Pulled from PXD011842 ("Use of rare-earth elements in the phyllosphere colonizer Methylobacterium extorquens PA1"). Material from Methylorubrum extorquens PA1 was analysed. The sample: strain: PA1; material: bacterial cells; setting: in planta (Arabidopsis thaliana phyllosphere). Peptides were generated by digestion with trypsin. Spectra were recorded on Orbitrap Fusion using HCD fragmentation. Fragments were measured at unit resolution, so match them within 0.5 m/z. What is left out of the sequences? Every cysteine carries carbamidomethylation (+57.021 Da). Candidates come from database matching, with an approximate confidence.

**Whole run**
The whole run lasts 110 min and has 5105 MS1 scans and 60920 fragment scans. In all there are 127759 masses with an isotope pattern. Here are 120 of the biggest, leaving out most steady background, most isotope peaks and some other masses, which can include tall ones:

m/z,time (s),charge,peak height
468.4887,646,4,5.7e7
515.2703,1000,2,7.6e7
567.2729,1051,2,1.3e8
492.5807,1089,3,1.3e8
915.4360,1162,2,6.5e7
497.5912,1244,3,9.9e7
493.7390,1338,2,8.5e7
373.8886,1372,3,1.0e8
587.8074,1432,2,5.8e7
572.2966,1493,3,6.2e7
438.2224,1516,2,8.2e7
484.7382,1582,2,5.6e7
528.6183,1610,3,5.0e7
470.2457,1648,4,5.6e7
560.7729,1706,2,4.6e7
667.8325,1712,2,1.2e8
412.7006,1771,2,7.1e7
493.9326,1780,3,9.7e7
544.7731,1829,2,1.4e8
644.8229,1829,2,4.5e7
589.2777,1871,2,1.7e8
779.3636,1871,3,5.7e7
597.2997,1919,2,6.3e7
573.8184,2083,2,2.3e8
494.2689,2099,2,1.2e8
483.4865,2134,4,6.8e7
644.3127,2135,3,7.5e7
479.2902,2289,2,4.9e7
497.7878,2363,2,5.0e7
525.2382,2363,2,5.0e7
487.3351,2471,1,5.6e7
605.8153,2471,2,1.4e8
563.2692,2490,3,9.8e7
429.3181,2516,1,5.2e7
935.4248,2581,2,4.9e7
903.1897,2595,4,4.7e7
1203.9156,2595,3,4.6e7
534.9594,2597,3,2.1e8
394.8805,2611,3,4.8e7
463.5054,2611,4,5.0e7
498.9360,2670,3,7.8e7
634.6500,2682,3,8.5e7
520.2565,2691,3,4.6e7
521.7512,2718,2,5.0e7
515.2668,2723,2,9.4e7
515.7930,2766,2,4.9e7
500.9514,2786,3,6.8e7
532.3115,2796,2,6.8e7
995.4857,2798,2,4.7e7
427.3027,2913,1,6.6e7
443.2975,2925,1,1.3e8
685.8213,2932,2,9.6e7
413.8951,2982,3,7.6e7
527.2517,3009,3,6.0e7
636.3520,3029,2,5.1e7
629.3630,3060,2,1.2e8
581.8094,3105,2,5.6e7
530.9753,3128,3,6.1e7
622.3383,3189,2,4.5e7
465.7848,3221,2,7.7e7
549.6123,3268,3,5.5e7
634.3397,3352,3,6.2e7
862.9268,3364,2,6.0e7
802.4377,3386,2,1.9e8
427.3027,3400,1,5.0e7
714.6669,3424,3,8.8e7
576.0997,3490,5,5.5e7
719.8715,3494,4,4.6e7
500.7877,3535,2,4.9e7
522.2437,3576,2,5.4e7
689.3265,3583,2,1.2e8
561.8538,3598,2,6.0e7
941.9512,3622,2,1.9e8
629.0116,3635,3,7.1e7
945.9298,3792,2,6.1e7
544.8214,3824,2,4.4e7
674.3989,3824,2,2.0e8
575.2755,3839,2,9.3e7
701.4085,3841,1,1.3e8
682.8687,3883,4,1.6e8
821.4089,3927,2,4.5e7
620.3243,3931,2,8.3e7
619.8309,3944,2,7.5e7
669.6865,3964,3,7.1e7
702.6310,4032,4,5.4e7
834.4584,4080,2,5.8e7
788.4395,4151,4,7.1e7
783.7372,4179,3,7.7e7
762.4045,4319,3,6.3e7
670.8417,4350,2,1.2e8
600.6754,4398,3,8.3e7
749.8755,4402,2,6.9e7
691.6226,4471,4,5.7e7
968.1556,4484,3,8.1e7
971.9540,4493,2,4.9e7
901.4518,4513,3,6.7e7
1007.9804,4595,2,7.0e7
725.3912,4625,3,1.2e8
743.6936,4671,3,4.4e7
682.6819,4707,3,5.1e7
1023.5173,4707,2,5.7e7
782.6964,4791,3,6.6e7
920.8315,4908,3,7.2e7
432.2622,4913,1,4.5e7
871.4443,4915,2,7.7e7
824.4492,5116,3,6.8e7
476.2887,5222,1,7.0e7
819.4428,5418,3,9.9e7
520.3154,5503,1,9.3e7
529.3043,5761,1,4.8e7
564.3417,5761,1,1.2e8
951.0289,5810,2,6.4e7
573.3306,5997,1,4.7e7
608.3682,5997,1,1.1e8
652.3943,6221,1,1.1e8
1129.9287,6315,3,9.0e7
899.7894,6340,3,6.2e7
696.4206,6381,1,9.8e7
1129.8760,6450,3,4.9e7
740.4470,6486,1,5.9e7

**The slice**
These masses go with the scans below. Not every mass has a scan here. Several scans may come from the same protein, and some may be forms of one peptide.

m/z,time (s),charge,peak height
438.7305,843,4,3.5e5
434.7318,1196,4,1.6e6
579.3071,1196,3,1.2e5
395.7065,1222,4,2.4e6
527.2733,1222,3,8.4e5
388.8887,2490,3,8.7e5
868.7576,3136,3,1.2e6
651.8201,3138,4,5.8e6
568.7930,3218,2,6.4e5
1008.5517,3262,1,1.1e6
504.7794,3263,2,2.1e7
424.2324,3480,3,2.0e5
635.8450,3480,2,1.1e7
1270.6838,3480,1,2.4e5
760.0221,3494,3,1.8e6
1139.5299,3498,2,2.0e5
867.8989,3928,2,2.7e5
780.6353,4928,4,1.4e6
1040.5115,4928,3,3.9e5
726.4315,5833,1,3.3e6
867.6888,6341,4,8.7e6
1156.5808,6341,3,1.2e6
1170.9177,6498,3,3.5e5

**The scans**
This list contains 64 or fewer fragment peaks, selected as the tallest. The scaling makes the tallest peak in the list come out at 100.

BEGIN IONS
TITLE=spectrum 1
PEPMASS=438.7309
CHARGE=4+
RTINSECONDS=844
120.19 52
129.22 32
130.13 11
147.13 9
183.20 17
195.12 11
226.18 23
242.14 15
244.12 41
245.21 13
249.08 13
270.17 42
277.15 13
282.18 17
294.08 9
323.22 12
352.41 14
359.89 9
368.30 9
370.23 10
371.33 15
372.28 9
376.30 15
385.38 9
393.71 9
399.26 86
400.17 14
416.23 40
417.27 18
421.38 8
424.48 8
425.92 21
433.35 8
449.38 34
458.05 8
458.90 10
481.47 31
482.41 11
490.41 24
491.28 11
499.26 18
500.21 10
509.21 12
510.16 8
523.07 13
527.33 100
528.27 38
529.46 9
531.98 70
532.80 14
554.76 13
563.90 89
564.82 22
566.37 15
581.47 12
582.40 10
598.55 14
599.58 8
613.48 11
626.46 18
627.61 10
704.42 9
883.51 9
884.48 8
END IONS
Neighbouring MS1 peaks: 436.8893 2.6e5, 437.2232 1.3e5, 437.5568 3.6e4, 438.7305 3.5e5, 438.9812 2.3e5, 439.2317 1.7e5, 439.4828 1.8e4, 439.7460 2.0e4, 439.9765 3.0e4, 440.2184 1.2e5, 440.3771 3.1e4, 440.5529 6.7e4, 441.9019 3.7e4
Proposed peptide: RLEQVFEM(ox)HGHKPK [99%]
From: Ferritin-like domain-containing protein (BK022_08380, A0A1S1P6T4, Methylorubrum extorquens)
Identified fragments: {"120.19": "F immonium", "129.22": "a1 or y1-H2O", "147.13": "y1", "226.18": "y2-H2O", "244.12": "y2", "270.17": "b2", "352.41": "y6++", "371.33": "a3", "372.28": "y3", "399.26": "b3", "400.17": "b3 isotope", "425.92": "y7++", "490.41": "y8++", "509.21": "y4 or b4-H2O", "527.33": "b4", "528.27": "b4 isotope", "563.90": "y9++", "566.37": "y5", "613.48": "y10++ or b10-H2O++", "626.46": "b5", "627.61": "b5 isotope"}

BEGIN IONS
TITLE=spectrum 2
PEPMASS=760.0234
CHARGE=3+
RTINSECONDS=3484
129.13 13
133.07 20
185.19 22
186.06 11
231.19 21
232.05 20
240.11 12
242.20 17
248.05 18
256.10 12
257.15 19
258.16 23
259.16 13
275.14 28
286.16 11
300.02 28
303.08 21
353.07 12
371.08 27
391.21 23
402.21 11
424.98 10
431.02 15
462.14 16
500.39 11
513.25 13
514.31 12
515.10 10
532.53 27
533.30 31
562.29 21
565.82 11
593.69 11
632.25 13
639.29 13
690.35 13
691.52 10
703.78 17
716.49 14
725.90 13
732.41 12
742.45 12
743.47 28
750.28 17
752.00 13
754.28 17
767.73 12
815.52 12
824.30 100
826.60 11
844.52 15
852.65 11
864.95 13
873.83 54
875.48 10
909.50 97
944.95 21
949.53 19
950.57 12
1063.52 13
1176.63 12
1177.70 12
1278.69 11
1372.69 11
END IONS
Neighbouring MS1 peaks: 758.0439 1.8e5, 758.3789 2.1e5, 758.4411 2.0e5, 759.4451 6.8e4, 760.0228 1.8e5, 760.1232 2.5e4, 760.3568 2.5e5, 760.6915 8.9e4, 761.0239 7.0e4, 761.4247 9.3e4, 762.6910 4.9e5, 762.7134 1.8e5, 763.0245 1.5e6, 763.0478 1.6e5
Proposed peptide: DDCAAVLQQTLDEEKATDQK [99%]
From: Ferritin-like domain-containing protein (BK022_08380, A0A1S1P6T4, Methylorubrum extorquens)
Identified fragments: {"231.19": "b2", "275.14": "y2", "391.21": "b3", "462.14": "b4", "532.53": "y9++", "533.30": "b5", "562.29": "y5", "632.25": "b6", "639.29": "y11++", "690.35": "y6", "703.78": "y12++", "754.28": "p-H2O+++", "767.73": "y13++", "824.30": "y14++", "873.83": "y15++", "944.95": "b17++ or y17++", "1063.52": "y9", "1176.63": "y10"}

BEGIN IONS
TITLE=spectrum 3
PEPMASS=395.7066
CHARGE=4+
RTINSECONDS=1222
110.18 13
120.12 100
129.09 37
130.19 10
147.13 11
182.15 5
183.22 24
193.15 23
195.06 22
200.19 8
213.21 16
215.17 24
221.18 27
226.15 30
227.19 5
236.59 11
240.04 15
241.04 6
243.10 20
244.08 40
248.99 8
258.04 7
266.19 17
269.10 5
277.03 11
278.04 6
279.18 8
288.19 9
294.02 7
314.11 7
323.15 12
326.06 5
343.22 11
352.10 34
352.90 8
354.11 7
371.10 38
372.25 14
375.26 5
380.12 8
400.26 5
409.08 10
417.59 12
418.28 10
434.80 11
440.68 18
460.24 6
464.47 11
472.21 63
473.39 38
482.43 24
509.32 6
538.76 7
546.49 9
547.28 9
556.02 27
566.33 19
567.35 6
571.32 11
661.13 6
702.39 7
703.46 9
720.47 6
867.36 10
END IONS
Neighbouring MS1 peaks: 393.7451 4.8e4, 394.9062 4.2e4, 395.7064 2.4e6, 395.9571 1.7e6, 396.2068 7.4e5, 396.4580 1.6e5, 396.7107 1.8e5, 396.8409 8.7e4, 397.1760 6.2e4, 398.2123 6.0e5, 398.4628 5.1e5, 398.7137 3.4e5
Against scan 1, the neutral mass is about 172.10 Da lighter. The peaks in common include scan 1's y1, y2, y3, y5 and y6++.
Proposed peptide: LEQVFEMHGHKPK [99%]
From: Ferritin-like domain-containing protein (BK022_08380, A0A1S1P6T4, Methylorubrum extorquens)
Identified fragments: {"110.18": "H immonium", "120.12": "F immonium", "129.09": "y1-H2O", "147.13": "y1", "215.17": "a2", "226.15": "y2-H2O", "243.10": "b2", "244.08": "y2", "343.22": "a3 or y6-H2O++", "352.10": "y6++", "371.10": "b3 or y9+++", "372.25": "y3", "417.59": "y7++", "482.43": "y8++", "509.32": "y4", "556.02": "y9++", "566.33": "y5", "567.35": "y5 isotope", "703.46": "y6"}

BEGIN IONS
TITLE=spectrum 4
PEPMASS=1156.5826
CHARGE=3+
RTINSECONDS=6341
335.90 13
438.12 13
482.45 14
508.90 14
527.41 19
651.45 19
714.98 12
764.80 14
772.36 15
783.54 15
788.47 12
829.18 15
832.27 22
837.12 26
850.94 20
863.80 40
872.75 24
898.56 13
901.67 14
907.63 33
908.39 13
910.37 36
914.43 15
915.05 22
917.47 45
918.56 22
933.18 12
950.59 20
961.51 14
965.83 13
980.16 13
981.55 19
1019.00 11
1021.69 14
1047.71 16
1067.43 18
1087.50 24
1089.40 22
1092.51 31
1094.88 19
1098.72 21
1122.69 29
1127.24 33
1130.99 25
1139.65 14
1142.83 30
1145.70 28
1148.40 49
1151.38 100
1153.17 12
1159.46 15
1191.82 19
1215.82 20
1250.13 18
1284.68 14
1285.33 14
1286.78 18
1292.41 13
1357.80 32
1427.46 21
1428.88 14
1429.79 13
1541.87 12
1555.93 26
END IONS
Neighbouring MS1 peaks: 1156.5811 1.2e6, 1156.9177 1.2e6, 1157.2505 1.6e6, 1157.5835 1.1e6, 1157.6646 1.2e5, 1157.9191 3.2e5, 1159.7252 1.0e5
Proposed peptide: EANETAGEVADKEVLDAALLAAAQAVEHYEIAR [90%]
From: Ferritin-like domain-containing protein (BK022_08380, A0A1S1P6T4, Methylorubrum extorquens)
Identified fragments: {"508.90": "y8++", "651.45": "y5", "714.98": "y13++", "788.47": "y6", "863.80": "y16++", "907.63": "b18++", "917.47": "y7", "918.56": "y7 isotope", "1087.50": "b11 or y9", "1098.72": "b32+++", "1127.24": "y21++ or b23++", "1215.82": "y10", "1284.68": "y24++", "1286.78": "y11", "1357.80": "y12", "1428.88": "y13", "1429.79": "y13 isotope", "1541.87": "y14"}

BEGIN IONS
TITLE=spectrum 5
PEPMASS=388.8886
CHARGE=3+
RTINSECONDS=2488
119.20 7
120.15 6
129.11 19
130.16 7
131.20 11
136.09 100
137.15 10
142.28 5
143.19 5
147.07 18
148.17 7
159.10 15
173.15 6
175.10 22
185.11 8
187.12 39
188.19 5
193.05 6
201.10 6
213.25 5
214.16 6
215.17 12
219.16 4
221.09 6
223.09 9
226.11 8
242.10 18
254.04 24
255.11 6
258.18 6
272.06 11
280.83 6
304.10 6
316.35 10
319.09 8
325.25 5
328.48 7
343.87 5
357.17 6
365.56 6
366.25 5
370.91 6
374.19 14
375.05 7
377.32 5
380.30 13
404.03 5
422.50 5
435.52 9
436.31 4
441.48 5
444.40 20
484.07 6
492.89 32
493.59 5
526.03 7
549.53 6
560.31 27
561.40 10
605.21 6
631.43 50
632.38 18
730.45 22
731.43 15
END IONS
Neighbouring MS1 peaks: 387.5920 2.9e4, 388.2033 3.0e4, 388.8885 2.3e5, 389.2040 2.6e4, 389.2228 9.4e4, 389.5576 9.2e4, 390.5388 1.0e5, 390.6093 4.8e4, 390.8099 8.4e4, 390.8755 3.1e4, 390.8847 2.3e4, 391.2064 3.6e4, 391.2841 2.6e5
Proposed peptide: YGTLVAWAKR [99%]
From: Ferritin-like domain-containing protein (BK022_08380, A0A1S1P6T4, Methylorubrum extorquens)
Identified fragments: {"136.09": "Y immonium", "159.10": "W immonium", "175.10": "y1", "193.05": "a2", "221.09": "b2", "304.10": "b3-H2O", "316.35": "y5++", "374.19": "y3", "560.31": "y4", "561.40": "y4 isotope", "631.43": "y5", "632.38": "y5 isotope", "730.45": "y6"}

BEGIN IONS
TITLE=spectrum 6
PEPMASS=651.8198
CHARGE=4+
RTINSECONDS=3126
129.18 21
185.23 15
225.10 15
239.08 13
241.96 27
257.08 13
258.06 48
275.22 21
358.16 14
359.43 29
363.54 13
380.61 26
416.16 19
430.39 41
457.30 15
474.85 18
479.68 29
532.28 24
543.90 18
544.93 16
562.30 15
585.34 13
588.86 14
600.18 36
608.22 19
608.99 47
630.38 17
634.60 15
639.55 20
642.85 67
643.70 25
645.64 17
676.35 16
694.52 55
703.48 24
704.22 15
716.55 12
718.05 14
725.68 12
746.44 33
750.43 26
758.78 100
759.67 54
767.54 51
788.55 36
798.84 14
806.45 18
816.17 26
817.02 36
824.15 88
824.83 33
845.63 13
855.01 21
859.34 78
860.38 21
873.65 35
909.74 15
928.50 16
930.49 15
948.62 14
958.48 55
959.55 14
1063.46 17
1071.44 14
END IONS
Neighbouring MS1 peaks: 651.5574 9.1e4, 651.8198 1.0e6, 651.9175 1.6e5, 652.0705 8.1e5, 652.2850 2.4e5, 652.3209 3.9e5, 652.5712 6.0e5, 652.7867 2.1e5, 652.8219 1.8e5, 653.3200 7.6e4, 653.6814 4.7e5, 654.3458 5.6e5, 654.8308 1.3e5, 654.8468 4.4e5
Compared with scan 2, the neutral mass is about 326.20 Da heavier. Shared peaks include scan 2's y5, y9, y9++, y11++, y12++, y13++, y14++ and y15++. Moved by the same mass: scan 2's b4 to 788.55 (b7 here), b5 to 859.34 (b8 here), b6 to 958.48 (b9 here).
Proposed peptide: LGRDDCAAVLQQTLDEEKATDQK [99%]
From: Ferritin-like domain-containing protein (BK022_08380, A0A1S1P6T4, Methylorubrum extorquens)
Identified fragments: {"275.22": "y2", "359.43": "b6++", "430.39": "b8++", "474.85": "y8++", "479.68": "b9++", "532.28": "y9++", "562.30": "y5", "588.86": "y10++", "600.18": "b11++", "630.38": "y17+++ or y11-H2O++", "639.55": "y11++", "703.48": "y12++", "767.54": "y13++", "788.55": "b7", "824.15": "y14++", "859.34": "b8", "860.38": "b8 isotope", "873.65": "y15++", "930.49": "y8-H2O or a9", "948.62": "y8", "958.48": "b9", "959.55": "b9 isotope", "1063.46": "y9", "1071.44": "b10"}

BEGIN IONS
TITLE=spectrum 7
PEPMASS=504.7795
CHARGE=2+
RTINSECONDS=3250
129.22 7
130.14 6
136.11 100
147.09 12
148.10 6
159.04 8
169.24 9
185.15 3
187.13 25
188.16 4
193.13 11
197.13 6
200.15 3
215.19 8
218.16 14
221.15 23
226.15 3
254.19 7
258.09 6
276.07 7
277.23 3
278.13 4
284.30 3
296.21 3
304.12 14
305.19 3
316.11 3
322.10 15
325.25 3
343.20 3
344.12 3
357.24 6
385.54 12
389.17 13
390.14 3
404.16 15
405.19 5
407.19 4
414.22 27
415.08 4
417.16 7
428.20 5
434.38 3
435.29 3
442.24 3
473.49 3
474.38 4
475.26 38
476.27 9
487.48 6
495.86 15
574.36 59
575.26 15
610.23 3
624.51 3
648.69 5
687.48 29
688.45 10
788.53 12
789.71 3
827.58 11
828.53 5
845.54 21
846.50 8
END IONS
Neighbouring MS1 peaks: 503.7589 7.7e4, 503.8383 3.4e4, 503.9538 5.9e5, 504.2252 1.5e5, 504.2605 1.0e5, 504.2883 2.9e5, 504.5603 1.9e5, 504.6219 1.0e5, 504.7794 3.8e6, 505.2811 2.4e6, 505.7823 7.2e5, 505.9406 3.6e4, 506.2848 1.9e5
Relative to scan 5, the neutral mass is about 156.10 Da lighter. The peaks in common include scan 5's b2. Shifted by that mass: scan 5's y3 to 218.16 (y2 here), y4 to 404.16 (y3 here), y5 to 475.26 (y4 here), y6 to 574.36 (y5 here).
Proposed peptide: YGTLVAWAK [99%]
From: Ferritin-like domain-containing protein (BK022_08380, A0A1S1P6T4, Methylorubrum extorquens)
Identified fragments: {"147.09": "y1", "159.04": "W immonium", "193.13": "a2", "200.15": "y2-H2O", "218.16": "y2", "221.15": "b2", "304.12": "b3-H2O", "322.10": "b3", "404.16": "y3", "405.19": "y3 isotope", "414.22": "y8-H2O++", "417.16": "b4-H2O", "475.26": "y4", "476.27": "y4 isotope", "495.86": "p-H2O++", "574.36": "y5", "575.26": "y5 isotope", "687.48": "y6", "688.45": "y6 isotope", "788.53": "y7", "789.71": "y7 isotope", "827.58": "y8-H2O", "845.54": "y8", "846.50": "y8 isotope"}

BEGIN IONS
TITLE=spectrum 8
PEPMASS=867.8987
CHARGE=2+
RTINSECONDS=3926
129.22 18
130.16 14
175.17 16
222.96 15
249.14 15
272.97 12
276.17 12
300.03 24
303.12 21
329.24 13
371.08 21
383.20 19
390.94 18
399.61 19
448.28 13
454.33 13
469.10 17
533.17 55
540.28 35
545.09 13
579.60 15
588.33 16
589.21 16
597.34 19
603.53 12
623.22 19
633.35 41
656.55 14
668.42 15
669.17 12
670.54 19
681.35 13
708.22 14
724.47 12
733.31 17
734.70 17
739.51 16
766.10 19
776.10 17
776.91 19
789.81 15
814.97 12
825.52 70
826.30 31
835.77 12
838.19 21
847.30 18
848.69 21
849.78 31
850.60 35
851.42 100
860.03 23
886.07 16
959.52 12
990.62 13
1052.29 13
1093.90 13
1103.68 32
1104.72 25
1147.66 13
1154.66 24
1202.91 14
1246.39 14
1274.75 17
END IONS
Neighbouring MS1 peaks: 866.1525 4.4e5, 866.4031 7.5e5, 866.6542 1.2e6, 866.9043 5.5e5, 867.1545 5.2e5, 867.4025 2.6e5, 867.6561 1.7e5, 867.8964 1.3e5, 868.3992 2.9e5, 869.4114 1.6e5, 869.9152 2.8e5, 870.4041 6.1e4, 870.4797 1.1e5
Proposed peptide: DDCAAVLQQTLDEEK [45%]
From: Ferritin-like domain-containing protein (BK022_08380, A0A1S1P6T4, Methylorubrum extorquens), if the peptide is right
Identified fragments: {"129.22": "y1-H2O", "276.17": "y2", "390.94": "b3", "533.17": "b5", "633.35": "y5", "990.62": "y8", "1103.68": "y9", "1104.72": "y9 isotope"}

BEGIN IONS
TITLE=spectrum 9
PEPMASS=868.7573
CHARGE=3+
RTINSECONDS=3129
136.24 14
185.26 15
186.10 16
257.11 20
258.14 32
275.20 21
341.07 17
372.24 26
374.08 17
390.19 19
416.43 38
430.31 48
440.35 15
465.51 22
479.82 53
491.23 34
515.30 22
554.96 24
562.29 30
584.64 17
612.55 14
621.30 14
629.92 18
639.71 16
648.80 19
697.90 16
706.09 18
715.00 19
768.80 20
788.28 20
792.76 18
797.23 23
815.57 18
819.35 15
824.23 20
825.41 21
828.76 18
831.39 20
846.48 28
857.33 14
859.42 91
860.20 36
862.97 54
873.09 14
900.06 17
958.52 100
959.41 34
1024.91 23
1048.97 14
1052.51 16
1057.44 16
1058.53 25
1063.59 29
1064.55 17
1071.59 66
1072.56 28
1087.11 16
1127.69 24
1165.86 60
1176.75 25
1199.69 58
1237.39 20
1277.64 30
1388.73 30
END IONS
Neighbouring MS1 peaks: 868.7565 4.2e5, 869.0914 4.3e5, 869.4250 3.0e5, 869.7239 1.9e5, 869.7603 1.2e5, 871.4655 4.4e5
Same neutral mass as scan 6, at another charge and at about the same time. Recurring here: that scan's b9, b9++, b10, y2, y5, y9, y11++ and y14++.
Proposed peptide: LGRDDCAAVLQQTLDEEKATDQK [99%]
From: Ferritin-like domain-containing protein (BK022_08380, A0A1S1P6T4, Methylorubrum extorquens)
Identified fragments: {"275.20": "y2", "372.24": "y3-H2O", "390.19": "y3", "430.31": "b8++", "479.82": "b9++", "491.23": "y4", "562.29": "y5", "639.71": "y11++", "715.00": "b13++", "788.28": "b7", "819.35": "y7", "824.23": "y14++", "831.39": "a8 or y22+++", "859.42": "b8", "862.97": "p-H2O+++", "900.06": "y16-H2O++", "958.52": "b9", "959.41": "b9 isotope", "1024.91": "y18++", "1057.44": "b19++", "1063.59": "y9", "1064.55": "y9 isotope", "1071.59": "b10", "1072.56": "b10 isotope", "1165.86": "b21++", "1176.75": "y10", "1199.69": "b11", "1277.64": "y11"}

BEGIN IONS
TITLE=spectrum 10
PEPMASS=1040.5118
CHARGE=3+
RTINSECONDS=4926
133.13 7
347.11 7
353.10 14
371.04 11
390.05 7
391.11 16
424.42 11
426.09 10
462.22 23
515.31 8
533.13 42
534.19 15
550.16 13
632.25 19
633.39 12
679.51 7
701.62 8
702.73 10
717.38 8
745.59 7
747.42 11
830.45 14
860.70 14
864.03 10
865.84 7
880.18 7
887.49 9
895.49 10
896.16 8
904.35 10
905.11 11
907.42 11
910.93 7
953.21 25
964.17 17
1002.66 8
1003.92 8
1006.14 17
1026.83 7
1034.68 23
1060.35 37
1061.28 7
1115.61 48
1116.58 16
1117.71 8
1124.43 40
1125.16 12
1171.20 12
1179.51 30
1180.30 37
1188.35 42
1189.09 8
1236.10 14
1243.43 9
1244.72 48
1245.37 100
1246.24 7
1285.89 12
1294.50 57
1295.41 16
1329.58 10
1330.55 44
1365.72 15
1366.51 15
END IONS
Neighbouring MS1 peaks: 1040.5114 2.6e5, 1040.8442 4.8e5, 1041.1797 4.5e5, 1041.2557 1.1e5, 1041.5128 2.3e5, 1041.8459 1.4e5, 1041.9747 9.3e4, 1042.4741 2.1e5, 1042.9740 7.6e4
Relative to scan 2, this peptide measures about 841.47 Da heavier. Shared peaks include that scan's b5 and b6. Shifted by that mass, divided by the ion's charge: that scan's y9++ to 953.21 (y17++ here), y11++ to 1060.35 (y19++ here), y12++ to 1124.43 (y20++ here), y13++ to 1188.35 (y21++ here), y14++ to 1244.72 (y22++ here).
Proposed peptide: DDCAAVLQQTLDEEKATDQKLTALAESR [99%]
From: Ferritin-like domain-containing protein (BK022_08380, A0A1S1P6T4, Methylorubrum extorquens)
Identified fragments: {"391.11": "b3 or y3", "462.22": "y4", "533.13": "b5", "534.19": "b5 isotope", "632.25": "b6", "717.38": "a7", "747.42": "y7", "895.49": "y16++", "953.21": "y17++", "964.17": "y26+++", "1002.66": "b18++", "1034.68": "p-H2O+++", "1060.35": "y19++", "1124.43": "y20++", "1188.35": "y21++", "1236.10": "y22-NH3++ or y22-H2O++", "1244.72": "y22++", "1294.50": "y23++", "1329.58": "b24++ or y24++", "1330.55": "b12"}

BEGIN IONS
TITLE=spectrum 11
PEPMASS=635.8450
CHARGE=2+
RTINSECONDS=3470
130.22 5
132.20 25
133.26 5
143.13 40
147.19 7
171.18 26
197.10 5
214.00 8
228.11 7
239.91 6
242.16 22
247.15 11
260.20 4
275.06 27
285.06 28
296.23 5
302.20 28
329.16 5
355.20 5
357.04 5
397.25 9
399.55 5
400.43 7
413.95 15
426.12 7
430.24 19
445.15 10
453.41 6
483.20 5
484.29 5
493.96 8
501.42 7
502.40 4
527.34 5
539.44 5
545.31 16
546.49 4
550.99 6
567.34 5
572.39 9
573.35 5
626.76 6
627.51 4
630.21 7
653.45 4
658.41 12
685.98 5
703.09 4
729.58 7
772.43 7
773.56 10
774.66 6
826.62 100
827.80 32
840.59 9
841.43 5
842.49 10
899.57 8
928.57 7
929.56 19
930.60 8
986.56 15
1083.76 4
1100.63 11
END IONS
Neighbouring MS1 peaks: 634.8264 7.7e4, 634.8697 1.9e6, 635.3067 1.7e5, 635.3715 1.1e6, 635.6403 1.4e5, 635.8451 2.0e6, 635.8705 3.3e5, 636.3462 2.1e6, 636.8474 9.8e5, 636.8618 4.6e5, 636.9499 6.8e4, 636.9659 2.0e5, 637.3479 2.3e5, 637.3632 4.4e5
Proposed peptide: AVNCPAIDGIIK [99%]
From: Ferritin-like domain-containing protein (BK022_08380, A0A1S1P6T4, Methylorubrum extorquens)
Identified fragments: {"130.22": "y1-NH3", "143.13": "a2", "147.19": "y1", "171.18": "b2", "242.16": "y2-H2O", "260.20": "y2", "285.06": "b3", "355.20": "y3-H2O", "413.95": "y8++", "430.24": "y4", "445.15": "b4", "493.96": "y9++", "527.34": "y5-H2O", "545.31": "y5", "546.49": "y5 isotope", "550.99": "y10++", "658.41": "y6", "729.58": "y7", "826.62": "y8", "827.80": "y8 isotope", "986.56": "y9", "1100.63": "y10"}

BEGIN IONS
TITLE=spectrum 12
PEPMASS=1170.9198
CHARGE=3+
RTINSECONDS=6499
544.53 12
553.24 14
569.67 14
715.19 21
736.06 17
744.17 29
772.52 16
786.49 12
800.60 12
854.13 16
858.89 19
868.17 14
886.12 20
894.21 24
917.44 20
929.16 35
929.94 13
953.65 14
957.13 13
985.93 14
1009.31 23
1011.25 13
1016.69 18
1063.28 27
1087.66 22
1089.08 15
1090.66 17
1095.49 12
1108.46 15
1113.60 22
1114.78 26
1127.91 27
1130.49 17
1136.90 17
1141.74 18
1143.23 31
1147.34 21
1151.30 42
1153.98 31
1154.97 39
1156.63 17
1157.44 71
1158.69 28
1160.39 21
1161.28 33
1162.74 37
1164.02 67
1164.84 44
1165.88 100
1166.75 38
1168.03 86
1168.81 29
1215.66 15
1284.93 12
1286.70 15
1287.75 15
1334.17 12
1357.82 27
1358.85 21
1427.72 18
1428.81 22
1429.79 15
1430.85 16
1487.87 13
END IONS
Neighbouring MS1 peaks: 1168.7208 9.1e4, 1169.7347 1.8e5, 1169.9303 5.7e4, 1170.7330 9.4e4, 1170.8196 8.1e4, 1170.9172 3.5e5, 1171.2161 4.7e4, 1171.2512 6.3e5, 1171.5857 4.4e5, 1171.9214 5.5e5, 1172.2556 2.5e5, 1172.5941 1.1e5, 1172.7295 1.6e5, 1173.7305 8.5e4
Proposed peptide: (carb)-EANETAGEVADKEVLDAALLAAAQAVEHYEIAR [25%]
From: Ferritin-like domain-containing protein (BK022_08380, A0A1S1P6T4, Methylorubrum extorquens), if the peptide is right
Identified fragments: {"544.53": "y9++", "715.19": "y13++", "744.17": "b14++", "800.60": "b15++", "917.44": "y7", "929.16": "b18++", "985.93": "b19++", "1016.69": "y8", "1087.66": "y9", "1130.49": "b11", "1215.66": "y10", "1286.70": "y11", "1287.75": "y11 isotope", "1334.17": "y25++", "1357.82": "y12", "1358.85": "y12 isotope", "1428.81": "y13", "1429.79": "y13 isotope", "1430.85": "b28++"}

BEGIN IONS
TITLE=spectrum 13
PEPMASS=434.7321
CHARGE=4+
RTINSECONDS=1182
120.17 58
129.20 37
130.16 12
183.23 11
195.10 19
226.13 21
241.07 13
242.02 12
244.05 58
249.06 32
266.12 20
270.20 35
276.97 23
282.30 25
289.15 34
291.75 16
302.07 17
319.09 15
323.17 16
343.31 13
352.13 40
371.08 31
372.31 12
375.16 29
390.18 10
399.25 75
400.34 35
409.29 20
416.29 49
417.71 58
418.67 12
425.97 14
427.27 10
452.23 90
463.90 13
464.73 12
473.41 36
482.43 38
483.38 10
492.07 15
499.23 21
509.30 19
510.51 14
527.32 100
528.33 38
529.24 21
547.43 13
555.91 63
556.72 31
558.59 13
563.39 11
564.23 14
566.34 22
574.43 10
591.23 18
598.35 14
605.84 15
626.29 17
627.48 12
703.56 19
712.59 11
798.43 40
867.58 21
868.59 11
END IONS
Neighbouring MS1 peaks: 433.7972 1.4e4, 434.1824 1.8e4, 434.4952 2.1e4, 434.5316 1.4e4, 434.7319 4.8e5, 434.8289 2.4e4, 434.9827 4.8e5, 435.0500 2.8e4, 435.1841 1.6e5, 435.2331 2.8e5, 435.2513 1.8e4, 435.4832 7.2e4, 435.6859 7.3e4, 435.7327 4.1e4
Relative to scan 1, this peptide measures about 16.00 Da lighter. The peaks in common include that scan's b2, b3, b4, b5, y2, y3 and y5. Moved by the same mass, divided by the ion's charge: that scan's y7++ to 417.71, y8++ to 482.43, y9++ to 555.91.
Proposed peptide: RLEQVFEMHGHKPK [99%]
From: Ferritin-like domain-containing protein (BK022_08380, A0A1S1P6T4, Methylorubrum extorquens)
Identified fragments: {"120.17": "F immonium", "129.20": "a1 or y1-H2O", "226.13": "y2-H2O", "244.05": "y2", "270.20": "b2", "372.31": "y3", "399.25": "b3", "417.71": "y7++", "452.23": "b7++", "482.43": "y8++", "509.30": "y4", "527.32": "b4", "528.33": "b4 isotope", "555.91": "y9++", "566.34": "y5", "598.35": "a5", "626.29": "b5", "703.56": "y6"}

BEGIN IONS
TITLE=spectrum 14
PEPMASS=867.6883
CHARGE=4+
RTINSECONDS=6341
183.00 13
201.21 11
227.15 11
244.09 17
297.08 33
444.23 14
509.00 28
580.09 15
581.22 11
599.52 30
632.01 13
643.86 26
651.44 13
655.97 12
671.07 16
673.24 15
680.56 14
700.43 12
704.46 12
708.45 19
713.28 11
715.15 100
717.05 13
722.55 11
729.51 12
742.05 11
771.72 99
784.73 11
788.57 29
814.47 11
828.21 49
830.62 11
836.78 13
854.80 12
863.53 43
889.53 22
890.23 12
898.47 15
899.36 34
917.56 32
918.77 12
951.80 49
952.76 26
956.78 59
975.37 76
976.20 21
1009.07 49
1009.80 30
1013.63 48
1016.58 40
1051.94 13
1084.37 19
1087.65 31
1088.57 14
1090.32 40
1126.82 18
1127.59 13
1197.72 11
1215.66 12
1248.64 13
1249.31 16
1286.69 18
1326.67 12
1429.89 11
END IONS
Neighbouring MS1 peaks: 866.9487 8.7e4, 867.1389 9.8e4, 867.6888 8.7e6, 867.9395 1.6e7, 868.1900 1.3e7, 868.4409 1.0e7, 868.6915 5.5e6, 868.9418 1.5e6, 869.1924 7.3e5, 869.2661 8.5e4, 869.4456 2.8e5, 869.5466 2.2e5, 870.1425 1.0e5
The same neutral mass as scan 4, in a different charge state and at about the same time. Recurring here: scan 4's y5, y6, y7, y8++, y11 and y13++.
Proposed peptide: EANETAGEVADKEVLDAALLAAAQAVEHYEIAR [99%]
From: Ferritin-like domain-containing protein (BK022_08380, A0A1S1P6T4, Methylorubrum extorquens)
Identified fragments: {"201.21": "b2", "444.23": "b4", "509.00": "y8++", "651.44": "y5", "673.24": "b7 or b13++", "715.15": "y13++", "722.55": "b14++", "771.72": "y14++", "788.57": "y6", "836.78": "b16++", "898.47": "b18-H2O++", "899.36": "y17++", "917.56": "y7", "951.80": "y27+++", "956.78": "y18++", "975.37": "y28+++", "1009.07": "y29+++", "1016.58": "y8", "1087.65": "y9", "1088.57": "y9 isotope", "1090.32": "y31+++", "1197.72": "y10-H2O or b12-H2O", "1215.66": "y10 or b12", "1248.64": "y23++", "1286.69": "y11", "1326.67": "b13-H2O"}

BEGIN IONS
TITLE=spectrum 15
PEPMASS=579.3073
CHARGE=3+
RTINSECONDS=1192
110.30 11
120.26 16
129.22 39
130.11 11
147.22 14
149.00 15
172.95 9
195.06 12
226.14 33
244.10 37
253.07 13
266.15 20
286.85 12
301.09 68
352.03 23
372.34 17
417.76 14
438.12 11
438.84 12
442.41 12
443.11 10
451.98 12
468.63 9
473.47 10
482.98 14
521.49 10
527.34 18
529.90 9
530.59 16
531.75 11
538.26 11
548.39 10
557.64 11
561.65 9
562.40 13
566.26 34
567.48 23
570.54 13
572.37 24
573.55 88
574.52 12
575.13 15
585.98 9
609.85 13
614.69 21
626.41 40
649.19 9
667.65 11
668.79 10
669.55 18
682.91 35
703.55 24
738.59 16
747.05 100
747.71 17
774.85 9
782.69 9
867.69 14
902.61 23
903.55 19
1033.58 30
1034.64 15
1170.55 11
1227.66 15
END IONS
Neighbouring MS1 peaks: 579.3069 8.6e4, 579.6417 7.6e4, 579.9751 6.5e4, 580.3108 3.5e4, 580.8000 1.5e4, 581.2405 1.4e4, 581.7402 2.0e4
The same neutral mass as scan 13, at another charge and at about the same time. The peaks in common include that scan's b4, b5, b7++, y2, y3, y5, y6 and y7++.
Proposed peptide: RLEQVFEMHGHKPK [99%]
From: Ferritin-like domain-containing protein (BK022_08380, A0A1S1P6T4, Methylorubrum extorquens)
Identified fragments: {"110.30": "H immonium", "120.26": "F immonium", "129.22": "a1", "147.22": "y1", "226.14": "y2-H2O", "244.10": "y2", "372.34": "y3", "417.76": "y7++", "451.98": "b7++", "527.34": "b4", "548.39": "y5-H2O", "566.26": "y5", "573.55": "p-H2O+++", "585.98": "b9++", "614.69": "b10++", "626.41": "b5", "669.55": "y11++", "682.91": "b11++", "703.55": "y6", "747.05": "b12++", "902.61": "b7", "1033.58": "b8", "1034.64": "b8 isotope", "1170.55": "b9", "1227.66": "b10"}

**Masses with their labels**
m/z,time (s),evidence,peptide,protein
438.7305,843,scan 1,RLEQVFEM(ox)HGHKPK,Ferritin-like domain-containing protein (A0A1S1P6T4)
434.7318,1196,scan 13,RLEQVFEMHGHKPK,Ferritin-like domain-containing protein (A0A1S1P6T4)
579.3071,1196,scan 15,RLEQVFEMHGHKPK,Ferritin-like domain-containing protein (A0A1S1P6T4)
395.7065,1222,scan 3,LEQVFEMHGHKPK,Ferritin-like domain-containing protein (A0A1S1P6T4)
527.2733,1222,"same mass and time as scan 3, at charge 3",LEQVFEMHGHKPK,Ferritin-like domain-containing protein (A0A1S1P6T4)
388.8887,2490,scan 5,YGTLVAWAKR,Ferritin-like domain-containing protein (A0A1S1P6T4)
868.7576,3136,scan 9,LGRDDCAAVLQQTLDEEKATDQK,Ferritin-like domain-containing protein (A0A1S1P6T4)
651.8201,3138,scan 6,LGRDDCAAVLQQTLDEEKATDQK,Ferritin-like domain-containing protein (A0A1S1P6T4)
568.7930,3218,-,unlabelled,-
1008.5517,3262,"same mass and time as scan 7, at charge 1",YGTLVAWAK,Ferritin-like domain-containing protein (A0A1S1P6T4)
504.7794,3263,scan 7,YGTLVAWAK,Ferritin-like domain-containing protein (A0A1S1P6T4)
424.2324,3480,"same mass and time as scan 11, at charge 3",AVNCPAIDGIIK,Ferritin-like domain-containing protein (A0A1S1P6T4)
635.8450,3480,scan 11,AVNCPAIDGIIK,Ferritin-like domain-containing protein (A0A1S1P6T4)
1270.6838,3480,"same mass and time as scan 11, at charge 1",AVNCPAIDGIIK,Ferritin-like domain-containing protein (A0A1S1P6T4)
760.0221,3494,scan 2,DDCAAVLQQTLDEEKATDQK,Ferritin-like domain-containing protein (A0A1S1P6T4)
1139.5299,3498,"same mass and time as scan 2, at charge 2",DDCAAVLQQTLDEEKATDQK,Ferritin-like domain-containing protein (A0A1S1P6T4)
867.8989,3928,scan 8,DDCAAVLQQTLDEEK (only a guess),"Ferritin-like domain-containing protein (A0A1S1P6T4), if the peptide is right"
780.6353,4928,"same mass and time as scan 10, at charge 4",DDCAAVLQQTLDEEKATDQKLTALAESR,Ferritin-like domain-containing protein (A0A1S1P6T4)
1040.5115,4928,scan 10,DDCAAVLQQTLDEEKATDQKLTALAESR,Ferritin-like domain-containing protein (A0A1S1P6T4)
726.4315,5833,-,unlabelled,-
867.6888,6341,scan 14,EANETAGEVADKEVLDAALLAAAQAVEHYEIAR,Ferritin-like domain-containing protein (A0A1S1P6T4)
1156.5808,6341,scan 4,EANETAGEVADKEVLDAALLAAAQAVEHYEIAR,Ferritin-like domain-containing protein (A0A1S1P6T4)
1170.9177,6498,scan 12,(carb)-EANETAGEVADKEVLDAALLAAAQAVEHYEIAR (only a guess),"Ferritin-like domain-containing protein (A0A1S1P6T4), if the peptide is right"

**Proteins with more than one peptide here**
- Scans 1, 2, 3, 4, 5, 6, 7, 9, 10, 11, 13, 14 and 15: 9 peptides of Ferritin-like domain-containing protein (BK022_08380, A0A1S1P6T4, Methylorubrum extorquens). These scans cover residues 62-161 of its 167 residues. Scans 8 and 12 may belong here too.